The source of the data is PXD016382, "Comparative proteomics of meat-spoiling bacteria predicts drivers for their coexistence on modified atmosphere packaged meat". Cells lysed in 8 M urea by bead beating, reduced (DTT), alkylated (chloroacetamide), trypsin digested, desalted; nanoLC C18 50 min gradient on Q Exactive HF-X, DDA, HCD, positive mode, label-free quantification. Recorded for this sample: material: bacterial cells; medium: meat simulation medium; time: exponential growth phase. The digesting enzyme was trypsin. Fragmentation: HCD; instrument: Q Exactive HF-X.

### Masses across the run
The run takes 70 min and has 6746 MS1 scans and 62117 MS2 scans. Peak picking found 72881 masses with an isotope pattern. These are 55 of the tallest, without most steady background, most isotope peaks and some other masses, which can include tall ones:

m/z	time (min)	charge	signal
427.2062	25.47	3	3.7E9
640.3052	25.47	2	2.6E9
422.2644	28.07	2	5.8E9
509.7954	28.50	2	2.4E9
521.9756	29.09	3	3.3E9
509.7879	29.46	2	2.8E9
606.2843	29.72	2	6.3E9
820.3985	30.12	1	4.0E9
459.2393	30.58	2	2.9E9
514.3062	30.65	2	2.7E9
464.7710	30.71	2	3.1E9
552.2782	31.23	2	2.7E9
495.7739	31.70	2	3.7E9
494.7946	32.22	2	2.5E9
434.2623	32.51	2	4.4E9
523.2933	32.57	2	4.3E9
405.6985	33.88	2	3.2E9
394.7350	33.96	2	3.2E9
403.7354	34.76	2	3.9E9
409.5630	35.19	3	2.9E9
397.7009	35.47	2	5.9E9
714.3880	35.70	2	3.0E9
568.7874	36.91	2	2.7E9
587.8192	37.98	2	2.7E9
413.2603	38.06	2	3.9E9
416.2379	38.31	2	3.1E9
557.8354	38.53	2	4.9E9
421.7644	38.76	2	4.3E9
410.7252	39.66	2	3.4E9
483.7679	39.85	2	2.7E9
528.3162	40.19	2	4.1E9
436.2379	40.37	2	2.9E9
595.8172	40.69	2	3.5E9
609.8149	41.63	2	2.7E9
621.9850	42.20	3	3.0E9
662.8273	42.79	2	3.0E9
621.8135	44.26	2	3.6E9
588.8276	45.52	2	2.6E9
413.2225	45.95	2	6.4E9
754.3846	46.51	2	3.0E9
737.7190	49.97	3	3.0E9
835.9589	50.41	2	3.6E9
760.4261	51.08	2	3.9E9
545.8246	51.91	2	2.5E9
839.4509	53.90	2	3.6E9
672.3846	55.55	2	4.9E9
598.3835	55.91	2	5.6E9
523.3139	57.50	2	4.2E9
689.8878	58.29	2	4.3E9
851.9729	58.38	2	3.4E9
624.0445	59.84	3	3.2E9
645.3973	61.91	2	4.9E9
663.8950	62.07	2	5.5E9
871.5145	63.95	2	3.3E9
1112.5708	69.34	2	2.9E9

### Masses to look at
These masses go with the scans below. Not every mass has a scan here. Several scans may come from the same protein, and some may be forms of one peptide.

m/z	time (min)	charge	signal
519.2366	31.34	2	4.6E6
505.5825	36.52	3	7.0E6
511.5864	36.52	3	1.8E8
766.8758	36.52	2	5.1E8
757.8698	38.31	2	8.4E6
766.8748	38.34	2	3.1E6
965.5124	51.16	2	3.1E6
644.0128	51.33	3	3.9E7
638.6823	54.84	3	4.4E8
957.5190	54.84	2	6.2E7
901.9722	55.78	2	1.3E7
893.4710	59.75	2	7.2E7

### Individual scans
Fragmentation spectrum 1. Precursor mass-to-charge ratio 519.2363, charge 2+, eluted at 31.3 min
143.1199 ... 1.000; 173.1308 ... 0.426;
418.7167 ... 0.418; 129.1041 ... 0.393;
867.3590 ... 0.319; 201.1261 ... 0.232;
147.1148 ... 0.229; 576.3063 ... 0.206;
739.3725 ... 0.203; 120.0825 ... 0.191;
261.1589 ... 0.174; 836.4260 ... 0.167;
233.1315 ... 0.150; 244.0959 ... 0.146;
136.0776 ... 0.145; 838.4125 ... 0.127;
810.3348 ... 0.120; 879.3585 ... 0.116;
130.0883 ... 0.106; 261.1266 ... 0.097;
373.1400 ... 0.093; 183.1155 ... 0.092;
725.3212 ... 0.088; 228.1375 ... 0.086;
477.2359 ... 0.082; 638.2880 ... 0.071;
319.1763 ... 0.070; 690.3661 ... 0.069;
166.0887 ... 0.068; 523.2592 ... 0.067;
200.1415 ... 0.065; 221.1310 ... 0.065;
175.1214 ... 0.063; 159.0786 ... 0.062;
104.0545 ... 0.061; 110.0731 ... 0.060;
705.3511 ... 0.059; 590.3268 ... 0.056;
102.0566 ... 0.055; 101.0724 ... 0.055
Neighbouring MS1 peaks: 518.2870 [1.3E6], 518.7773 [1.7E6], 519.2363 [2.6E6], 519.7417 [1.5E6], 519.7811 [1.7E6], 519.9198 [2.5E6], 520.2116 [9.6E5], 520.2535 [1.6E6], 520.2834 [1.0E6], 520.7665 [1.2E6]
Peptide candidates: {"LGGD(+57.02)DFDNK": "tentative", "(+57.02)-LGGDDFDNK": "doubtful"}
Too few site-determining ions to place the modification firmly.
Assignments (first sequence): a_2 = 143.1199, y_1-H2O = 129.1041, y_7 = 867.3590, y_1 = 147.1148, F immonium = 120.0825, y_2 = 261.1589, y_6 = 810.3348, y_1-NH3 = 130.0883, b_3 = 228.1375, y_5 = 638.2880, y_4 = 523.2592, a_3 = 200.1415

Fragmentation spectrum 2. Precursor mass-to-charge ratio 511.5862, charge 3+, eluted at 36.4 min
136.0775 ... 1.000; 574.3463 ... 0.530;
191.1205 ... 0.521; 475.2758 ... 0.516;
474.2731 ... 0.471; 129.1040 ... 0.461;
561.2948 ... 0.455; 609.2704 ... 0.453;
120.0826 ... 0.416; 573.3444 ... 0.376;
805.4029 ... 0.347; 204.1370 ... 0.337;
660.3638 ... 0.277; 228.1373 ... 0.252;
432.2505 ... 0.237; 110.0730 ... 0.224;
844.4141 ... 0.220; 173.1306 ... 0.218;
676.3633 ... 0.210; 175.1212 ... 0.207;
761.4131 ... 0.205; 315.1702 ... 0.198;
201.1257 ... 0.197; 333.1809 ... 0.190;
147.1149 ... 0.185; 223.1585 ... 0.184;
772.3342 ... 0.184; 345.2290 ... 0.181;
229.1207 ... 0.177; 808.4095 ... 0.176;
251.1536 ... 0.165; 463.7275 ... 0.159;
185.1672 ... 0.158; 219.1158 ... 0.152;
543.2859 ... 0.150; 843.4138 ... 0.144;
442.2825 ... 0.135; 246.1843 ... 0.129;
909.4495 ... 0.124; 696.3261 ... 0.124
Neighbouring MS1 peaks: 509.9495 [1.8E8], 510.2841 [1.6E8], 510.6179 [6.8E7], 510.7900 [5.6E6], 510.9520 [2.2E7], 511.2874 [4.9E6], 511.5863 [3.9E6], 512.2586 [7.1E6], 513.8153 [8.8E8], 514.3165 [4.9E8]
Peptide candidates: {"HIGEDGYTVEVEGK": "confident"}
Assignments: Y immonium = 136.0775, y_1-H2O = 129.1040, y_5 = 561.2948, b_6 = 609.2704, y_2 = 204.1370, y_6 = 660.3638, y_4 = 432.2505, H immonium = 110.0730, int(TV-CO) = 173.1306, y_7 = 761.4131, y_3-H2O = 315.1702, int(TV) = 201.1257, y_3 = 333.1809, y_1 = 147.1149, a_2 = 223.1585, b_7 = 772.3342, int(VE) = 229.1207, b_2 = 251.1536, b_4^2 = 219.1158, y_5-H2O = 543.2859

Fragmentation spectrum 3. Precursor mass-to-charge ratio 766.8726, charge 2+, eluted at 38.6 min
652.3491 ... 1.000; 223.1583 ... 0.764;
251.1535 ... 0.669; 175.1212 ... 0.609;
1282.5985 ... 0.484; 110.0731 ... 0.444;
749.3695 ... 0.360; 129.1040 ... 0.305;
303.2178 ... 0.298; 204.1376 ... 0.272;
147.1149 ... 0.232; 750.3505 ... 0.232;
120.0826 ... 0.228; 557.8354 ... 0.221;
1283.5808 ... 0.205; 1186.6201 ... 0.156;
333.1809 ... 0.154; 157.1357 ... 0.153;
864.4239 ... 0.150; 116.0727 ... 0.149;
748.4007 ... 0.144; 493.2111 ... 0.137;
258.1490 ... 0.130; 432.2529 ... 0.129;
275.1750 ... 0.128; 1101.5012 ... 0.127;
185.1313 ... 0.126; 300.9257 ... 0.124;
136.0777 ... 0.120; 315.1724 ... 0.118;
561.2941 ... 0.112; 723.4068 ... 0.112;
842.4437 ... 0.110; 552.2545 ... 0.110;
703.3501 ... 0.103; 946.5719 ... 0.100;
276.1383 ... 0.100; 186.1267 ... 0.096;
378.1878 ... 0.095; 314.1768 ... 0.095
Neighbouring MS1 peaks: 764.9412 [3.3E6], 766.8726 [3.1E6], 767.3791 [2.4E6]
The same neutral mass as scan 2, at another charge, but 2 min later. Recurring here: scan 2's b_2, y_1, y_2, y_3, y_4 and y_5.
Peptide candidates: {"HIGEDGYTVEVEGK": "fairly confident"}
Assignments: a_2 = 223.1583, b_2 = 251.1535, y_12 = 1282.5985, H immonium = 110.0731, y_1-H2O = 129.1040, y_2 = 204.1376, y_1 = 147.1149, y_3 = 333.1809, y_4 = 432.2529, b_10 = 1101.5012, Y immonium = 136.0777, y_3-H2O = 315.1724, y_5 = 561.2941, b_5 = 552.2545, y_2-H2O = 186.1267

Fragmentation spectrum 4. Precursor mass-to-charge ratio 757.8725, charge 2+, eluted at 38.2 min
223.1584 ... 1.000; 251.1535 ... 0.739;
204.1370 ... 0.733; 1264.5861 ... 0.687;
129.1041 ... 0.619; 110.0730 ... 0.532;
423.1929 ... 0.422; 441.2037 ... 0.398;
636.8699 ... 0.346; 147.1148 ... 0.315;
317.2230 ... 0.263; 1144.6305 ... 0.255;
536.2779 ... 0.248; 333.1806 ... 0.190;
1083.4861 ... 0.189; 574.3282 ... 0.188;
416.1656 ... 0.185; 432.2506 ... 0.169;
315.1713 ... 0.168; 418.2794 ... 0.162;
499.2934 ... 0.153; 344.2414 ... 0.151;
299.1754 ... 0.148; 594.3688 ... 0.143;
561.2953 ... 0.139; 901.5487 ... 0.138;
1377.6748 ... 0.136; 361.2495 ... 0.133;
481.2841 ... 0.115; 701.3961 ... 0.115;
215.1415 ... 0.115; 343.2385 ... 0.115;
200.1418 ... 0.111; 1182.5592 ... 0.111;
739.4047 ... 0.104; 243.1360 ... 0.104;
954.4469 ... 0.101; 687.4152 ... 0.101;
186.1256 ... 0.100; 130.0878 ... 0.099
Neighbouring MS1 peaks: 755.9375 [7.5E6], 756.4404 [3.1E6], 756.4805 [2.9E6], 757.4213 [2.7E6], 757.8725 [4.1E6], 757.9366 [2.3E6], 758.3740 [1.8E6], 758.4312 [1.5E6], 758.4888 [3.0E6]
Peptide candidates: {"HIGEDGYT(-18.01)VEVEGK": "doubtful", "HIGED(-18.01)GYTVEVEGK": "doubtful", "HIGE(-18.01)DGYTVEVEGK": "doubtful"}
Too few site-determining ions to place the modification firmly.
Assignments (first sequence): a_2 = 223.1584, b_2 = 251.1535, y_2 = 204.1370, y_12 = 1264.5861, y_1-H2O = 129.1041, H immonium = 110.0730, y_1 = 147.1148, y_3 = 333.1806, b_10 = 1083.4861, y_4 = 432.2506, y_3-H2O = 315.1713, y_5 = 561.2953, y_13 = 1377.6748, b_11 = 1182.5592, b_9 = 954.4469, y_2-H2O = 186.1256, y_1-NH3 = 130.0878

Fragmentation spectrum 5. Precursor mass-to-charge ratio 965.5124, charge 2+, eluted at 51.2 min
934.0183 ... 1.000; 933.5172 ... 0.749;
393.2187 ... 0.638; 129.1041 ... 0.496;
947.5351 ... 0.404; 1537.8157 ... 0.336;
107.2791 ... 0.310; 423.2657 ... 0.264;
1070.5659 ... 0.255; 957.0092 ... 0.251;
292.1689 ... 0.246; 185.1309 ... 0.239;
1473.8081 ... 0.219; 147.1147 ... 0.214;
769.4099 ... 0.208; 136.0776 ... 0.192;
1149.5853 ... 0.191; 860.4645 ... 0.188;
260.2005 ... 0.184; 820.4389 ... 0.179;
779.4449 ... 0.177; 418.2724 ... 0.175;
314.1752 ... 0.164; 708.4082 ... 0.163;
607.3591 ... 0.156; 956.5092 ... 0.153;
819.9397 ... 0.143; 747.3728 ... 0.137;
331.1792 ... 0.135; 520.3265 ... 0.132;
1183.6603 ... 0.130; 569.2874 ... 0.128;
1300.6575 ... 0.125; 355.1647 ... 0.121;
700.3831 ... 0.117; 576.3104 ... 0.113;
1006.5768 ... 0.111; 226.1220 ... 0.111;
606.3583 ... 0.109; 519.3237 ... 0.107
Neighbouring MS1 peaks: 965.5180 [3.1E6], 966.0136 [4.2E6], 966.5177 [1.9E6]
Peptide candidates: {"KYTPQEISAM(+15.99)TLQYLK": "fairly confident"}
Assignments: prec-CH4SO^2 iso1 = 934.0183, prec-CH4SO^2 = 933.5172, b_3 = 393.2187, y_1-H2O = 129.1041, y_13 = 1537.8157, y_3 = 423.2657, y_9 = 1070.5659, prec-NH3^2 = 957.0092, b_2 = 292.1689, y_13-CH4SO = 1473.8081, y_1 = 147.1147, y_13^2 = 769.4099, Y immonium = 136.0776, b_7 = 860.4645, y_2 = 260.2005, y_14^2 iso1 = 820.4389, prec-H2O^2 = 956.5092, y_14^2 = 819.9397, b_6 = 747.3728, y_10 = 1183.6603, int(PQE) = 355.1647, y_9-CH4SO = 1006.5768

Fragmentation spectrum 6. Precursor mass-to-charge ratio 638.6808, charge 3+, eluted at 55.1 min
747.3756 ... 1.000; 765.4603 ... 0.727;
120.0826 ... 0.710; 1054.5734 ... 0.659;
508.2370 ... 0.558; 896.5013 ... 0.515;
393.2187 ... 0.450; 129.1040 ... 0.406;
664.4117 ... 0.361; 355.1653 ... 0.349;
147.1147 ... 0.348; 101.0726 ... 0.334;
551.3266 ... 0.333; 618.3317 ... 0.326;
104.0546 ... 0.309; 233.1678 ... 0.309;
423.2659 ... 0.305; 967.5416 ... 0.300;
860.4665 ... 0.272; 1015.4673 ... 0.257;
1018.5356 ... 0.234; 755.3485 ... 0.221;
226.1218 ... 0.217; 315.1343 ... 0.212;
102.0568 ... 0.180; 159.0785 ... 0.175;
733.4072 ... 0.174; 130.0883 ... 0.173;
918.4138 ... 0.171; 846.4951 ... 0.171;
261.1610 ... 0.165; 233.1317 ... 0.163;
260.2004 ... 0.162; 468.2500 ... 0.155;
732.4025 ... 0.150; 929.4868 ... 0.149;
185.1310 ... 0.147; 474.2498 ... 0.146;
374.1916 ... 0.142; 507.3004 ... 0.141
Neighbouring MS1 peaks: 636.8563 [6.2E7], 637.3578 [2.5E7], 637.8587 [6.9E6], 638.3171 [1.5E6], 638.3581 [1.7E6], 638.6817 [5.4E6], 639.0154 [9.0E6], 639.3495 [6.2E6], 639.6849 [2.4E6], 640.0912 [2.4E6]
Against scan 5, the neutral mass is about 15.99 Da lighter. The peaks in common include scan 5's b_3, b_6, b_7, y_1, y_2 and y_3. Shifted by that mass: scan 5's y_9 to 1054.5734.
Peptide candidates: {"KYTPQEISAMTLQYLK": "confident"}
Assignments: b_6 = 747.3756, y_6 = 765.4603, y_9 = 1054.5734, y_7 = 896.5013, b_3 = 393.2187, y_1-H2O = 129.1040, y_5 = 664.4117, int(PQE) = 355.1653, y_1 = 147.1147, Q immonium = 101.0726, y_4 = 551.3266, b_5 = 618.3317, M immonium = 104.0546, y_3 = 423.2659, y_8 = 967.5416, b_7 = 860.4665, b_9 = 1018.5356, int(PQ) = 226.1218, E immonium = 102.0568, int(SA) = 159.0785, y_1-NH3 = 130.0883, y_2 = 260.2004, int(PQEI) = 468.2500, b_8-H2O = 929.4868, b_8^2 = 474.2498, b_6^2 = 374.1916

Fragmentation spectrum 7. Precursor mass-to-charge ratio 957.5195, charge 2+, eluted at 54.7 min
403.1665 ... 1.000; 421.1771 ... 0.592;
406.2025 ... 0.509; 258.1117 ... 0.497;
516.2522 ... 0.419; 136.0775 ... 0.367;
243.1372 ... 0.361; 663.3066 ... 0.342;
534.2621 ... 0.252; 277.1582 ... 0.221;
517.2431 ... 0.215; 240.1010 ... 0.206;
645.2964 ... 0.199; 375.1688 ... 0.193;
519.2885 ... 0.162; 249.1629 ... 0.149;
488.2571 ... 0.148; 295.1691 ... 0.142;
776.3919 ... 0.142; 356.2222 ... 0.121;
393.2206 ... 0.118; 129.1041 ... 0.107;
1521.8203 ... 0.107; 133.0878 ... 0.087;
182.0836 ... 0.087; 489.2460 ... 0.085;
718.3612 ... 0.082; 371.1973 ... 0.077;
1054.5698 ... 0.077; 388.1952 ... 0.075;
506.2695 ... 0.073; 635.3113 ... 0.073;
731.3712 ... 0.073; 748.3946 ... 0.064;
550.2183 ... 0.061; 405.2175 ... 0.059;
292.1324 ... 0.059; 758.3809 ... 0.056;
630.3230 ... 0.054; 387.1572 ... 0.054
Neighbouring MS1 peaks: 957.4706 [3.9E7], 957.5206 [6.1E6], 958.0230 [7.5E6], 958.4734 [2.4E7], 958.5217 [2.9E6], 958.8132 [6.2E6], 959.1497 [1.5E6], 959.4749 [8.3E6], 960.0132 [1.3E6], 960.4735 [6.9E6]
Relative to scan 5, the neutral mass is about 15.99 Da lighter. Shared peaks include that scan's b_3. Shifted by that mass: that scan's y_9 to 1054.5698, y_13 to 1521.8203.
Peptide candidates: {"KYTPQEISAMTLQYLK": "tentative"}
Assignments: Y immonium = 136.0775, b_3 = 393.2206, y_13 = 1521.8203, y_9 = 1054.5698

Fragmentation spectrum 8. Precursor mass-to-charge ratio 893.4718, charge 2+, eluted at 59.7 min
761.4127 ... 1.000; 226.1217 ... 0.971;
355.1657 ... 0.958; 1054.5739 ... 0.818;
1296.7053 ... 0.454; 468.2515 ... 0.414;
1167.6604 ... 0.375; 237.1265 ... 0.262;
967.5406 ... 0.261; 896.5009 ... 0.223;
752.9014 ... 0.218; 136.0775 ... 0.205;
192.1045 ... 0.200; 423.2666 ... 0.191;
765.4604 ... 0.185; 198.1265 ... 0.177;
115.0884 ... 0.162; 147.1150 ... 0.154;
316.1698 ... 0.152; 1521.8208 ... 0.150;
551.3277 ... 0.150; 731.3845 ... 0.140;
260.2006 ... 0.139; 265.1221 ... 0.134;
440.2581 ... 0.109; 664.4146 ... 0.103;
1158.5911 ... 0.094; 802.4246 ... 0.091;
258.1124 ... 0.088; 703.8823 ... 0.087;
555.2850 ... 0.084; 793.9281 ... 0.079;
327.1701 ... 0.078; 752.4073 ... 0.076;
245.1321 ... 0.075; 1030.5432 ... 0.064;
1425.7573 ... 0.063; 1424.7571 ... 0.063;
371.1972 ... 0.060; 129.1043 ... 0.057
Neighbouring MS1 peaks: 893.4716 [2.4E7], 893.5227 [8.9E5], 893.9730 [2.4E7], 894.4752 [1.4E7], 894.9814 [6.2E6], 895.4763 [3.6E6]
Compared with scan 6, the neutral mass is about 128.09 Da lighter. The peaks in common include that scan's y_2, y_3, y_4, y_5, y_6, y_7, y_8 and y_9. Moved by the same mass: scan 6's b_3 to 265.1221 (b_2 here).
Peptide candidates: {"YTPQEISAMTLQYLK": "confident"}
Assignments: y_13^2 = 761.4127, int(PQ) = 226.1217, int(PQE) = 355.1657, y_9 = 1054.5739, y_11 = 1296.7053, int(PQEI) = 468.2515, y_10 = 1167.6604, a_2 = 237.1265, y_8 = 967.5406, y_7 = 896.5009, y_13-NH3^2 = 752.9014, Y immonium = 136.0775, y_3 = 423.2666, y_6 = 765.4604, int(PQ-CO) = 198.1265, y_1 = 147.1150, y_13 = 1521.8208, y_4 = 551.3277, y_2 = 260.2006, b_2 = 265.1221, y_5 = 664.4146, int(QE) = 258.1124, y_12-H2O^2 = 703.8823, int(PQEIS) = 555.2850, int(TPQ) = 327.1701, y_13-H2O^2 = 752.4073, y_12 iso1 = 1425.7573, y_12 = 1424.7571, int(QEI) = 371.1972, y_1-H2O = 129.1043
Apparently also in the isolation window: SLPFAIQEVAPEMVAGK [z=2] - y_7 = 731.3845, y_8 = 802.4246, y_10 = 1030.5432, y_11 = 1158.5911

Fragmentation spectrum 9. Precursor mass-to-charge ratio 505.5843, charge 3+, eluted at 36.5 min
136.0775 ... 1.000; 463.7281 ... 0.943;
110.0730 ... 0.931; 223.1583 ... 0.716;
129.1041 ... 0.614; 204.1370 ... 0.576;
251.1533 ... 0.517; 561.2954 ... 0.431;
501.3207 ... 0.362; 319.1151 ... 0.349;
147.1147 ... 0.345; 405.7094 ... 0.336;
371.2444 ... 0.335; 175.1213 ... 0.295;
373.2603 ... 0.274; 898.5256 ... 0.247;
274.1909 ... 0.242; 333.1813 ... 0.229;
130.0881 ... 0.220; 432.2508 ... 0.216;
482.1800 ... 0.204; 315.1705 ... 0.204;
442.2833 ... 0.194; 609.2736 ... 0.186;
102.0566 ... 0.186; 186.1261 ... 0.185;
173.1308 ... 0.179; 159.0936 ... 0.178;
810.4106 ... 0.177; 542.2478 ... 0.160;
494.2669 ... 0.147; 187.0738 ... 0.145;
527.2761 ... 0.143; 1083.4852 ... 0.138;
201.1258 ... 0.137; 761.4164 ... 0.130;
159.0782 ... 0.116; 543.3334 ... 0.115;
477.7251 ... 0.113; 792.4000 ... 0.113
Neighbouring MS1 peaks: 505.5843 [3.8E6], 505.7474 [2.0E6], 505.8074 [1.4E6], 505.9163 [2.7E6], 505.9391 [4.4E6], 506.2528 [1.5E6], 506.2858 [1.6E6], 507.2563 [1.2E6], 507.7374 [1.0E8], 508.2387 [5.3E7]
Peptide candidates: {"HIGED(-18.01)GYTVEVEGK": "tentative", "HIGEDGYT(-18.01)VEVEGK": "doubtful", "HIGE(-18.01)DGYTVEVEGK": "doubtful"}
Too few site-determining ions to place the modification firmly.
Assignments (first sequence): Y immonium = 136.0775, H immonium = 110.0730, a_2 = 223.1583, y_1-H2O = 129.1041, y_2 = 204.1370, b_2 = 251.1533, y_5 = 561.2954, y_1 = 147.1147, y_3 = 333.1813, y_1-NH3 = 130.0881, y_4 = 432.2508, y_3-H2O = 315.1705, E immonium = 102.0566, y_2-H2O = 186.1261, int(TV-CO) = 173.1308, b_10^2 = 542.2478, int(GE) = 187.0738, b_10 = 1083.4852, int(TV) = 201.1258, y_7 = 761.4164, int(GE-CO) = 159.0782, b_9^2 = 477.7251

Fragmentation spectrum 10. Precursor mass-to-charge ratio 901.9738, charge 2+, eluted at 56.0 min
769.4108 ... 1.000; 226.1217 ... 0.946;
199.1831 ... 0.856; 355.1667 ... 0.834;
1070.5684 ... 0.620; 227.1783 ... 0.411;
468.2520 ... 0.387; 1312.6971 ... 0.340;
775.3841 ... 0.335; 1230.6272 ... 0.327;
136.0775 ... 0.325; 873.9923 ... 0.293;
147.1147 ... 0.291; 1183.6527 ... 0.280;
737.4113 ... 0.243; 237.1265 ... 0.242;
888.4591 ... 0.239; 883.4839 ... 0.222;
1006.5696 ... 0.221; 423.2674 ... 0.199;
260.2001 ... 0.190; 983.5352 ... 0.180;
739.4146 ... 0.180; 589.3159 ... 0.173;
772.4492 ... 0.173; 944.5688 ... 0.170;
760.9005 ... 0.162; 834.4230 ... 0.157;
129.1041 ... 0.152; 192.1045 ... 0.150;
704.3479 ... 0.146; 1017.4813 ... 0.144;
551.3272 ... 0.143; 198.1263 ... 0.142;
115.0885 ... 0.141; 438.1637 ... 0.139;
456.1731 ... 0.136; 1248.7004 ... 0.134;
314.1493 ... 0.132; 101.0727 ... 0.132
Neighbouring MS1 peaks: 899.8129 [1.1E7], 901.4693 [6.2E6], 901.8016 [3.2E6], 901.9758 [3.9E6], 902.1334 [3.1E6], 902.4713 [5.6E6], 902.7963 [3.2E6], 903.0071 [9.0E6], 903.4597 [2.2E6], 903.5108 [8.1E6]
Peptide candidates: {"YTPQEISAM(+15.99)TLQYLK picked at isotope +1": "confident"}
Assignments: y_13^2 = 769.4108, int(PQE) = 355.1667, y_9 = 1070.5684, int(PQEI) = 468.2520, y_11 = 1312.6971, Y immonium = 136.0775, y_1 = 147.1147, y_10 = 1183.6527, y_13-CH4SO^2 = 737.4113, a_2 = 237.1265, y_9-CH4SO = 1006.5696, y_3 = 423.2674, y_2 = 260.2001, y_8 = 983.5352, y_13-NH3^2 = 760.9005, y_1-H2O = 129.1041, y_4 = 551.3272, y_11-CH4SO = 1248.7004, Q immonium = 101.0727

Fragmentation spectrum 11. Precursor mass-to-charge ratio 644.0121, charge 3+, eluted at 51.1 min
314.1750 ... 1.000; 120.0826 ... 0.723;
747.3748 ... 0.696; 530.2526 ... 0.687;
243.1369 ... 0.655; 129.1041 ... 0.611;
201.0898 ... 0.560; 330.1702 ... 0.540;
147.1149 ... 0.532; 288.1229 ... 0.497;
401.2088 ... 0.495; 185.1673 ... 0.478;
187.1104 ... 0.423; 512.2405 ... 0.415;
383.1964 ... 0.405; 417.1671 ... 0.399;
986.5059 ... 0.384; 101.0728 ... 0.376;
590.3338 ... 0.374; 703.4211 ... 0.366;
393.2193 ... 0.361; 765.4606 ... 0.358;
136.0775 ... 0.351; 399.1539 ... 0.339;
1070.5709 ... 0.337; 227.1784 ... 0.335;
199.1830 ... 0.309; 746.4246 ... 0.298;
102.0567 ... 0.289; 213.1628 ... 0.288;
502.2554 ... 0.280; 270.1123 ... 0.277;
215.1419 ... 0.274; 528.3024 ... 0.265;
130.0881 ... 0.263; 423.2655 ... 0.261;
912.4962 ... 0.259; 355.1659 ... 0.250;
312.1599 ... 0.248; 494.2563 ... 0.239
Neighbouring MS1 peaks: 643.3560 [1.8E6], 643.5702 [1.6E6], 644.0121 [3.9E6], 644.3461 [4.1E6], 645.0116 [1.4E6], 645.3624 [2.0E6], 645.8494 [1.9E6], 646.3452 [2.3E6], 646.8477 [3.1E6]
The same neutral mass as scan 5, at another charge and at about the same time. The peaks in common include scan 5's b_3, b_6, y_1, y_3 and y_9.
Peptide candidates: {"KYTPQEISAM(+15.99)TLQYLK": "fairly confident"}
Assignments: b_6 = 747.3748, y_1-H2O = 129.1041, int(EIS) = 330.1702, y_1 = 147.1149, int(EISA) = 401.2088, Q immonium = 101.0728, b_3 = 393.2193, y_6 = 765.4606, Y immonium = 136.0775, y_9 = 1070.5709, E immonium = 102.0567, y_1-NH3 = 130.0881, y_3 = 423.2655, y_7 = 912.4962, int(PQE) = 355.1659, int(EIS-H2O) = 312.1599

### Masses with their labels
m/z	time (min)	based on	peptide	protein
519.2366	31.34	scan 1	LGGD(+57.02)DFDNK (uncertain)	dnaK, if the peptide is right
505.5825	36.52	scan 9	HIGED(-18.01)GYTVEVEGK (only a guess)	dnaK, if the peptide is right
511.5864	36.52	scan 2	HIGEDGYTVEVEGK	dnaK
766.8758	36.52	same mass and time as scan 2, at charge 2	HIGEDGYTVEVEGK	dnaK
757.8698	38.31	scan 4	HIGEDGYT(-18.01)VEVEGK (site uncertain)	dnaK
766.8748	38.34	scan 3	HIGEDGYTVEVEGK	dnaK
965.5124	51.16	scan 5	KYTPQEISAM(+15.99)TLQYLK	dnaK
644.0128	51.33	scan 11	KYTPQEISAM(+15.99)TLQYLK	dnaK
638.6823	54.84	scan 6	KYTPQEISAMTLQYLK	dnaK
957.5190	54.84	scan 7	KYTPQEISAMTLQYLK (uncertain)	dnaK, if the peptide is right
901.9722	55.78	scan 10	YTPQEISAM(+15.99)TLQYLK picked at isotope +1	dnaK
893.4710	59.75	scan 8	YTPQEISAMTLQYLK	dnaK

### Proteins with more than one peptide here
- Scans 2, 3, 4, 5, 6, 8, 10 and 11: 3 peptides of Chaperone protein DnaK (dnaK, A0A7Z8G4H6). These scans cover residues 70-99 of its 608 residues. Scans 1, 7 and 9 may belong here too.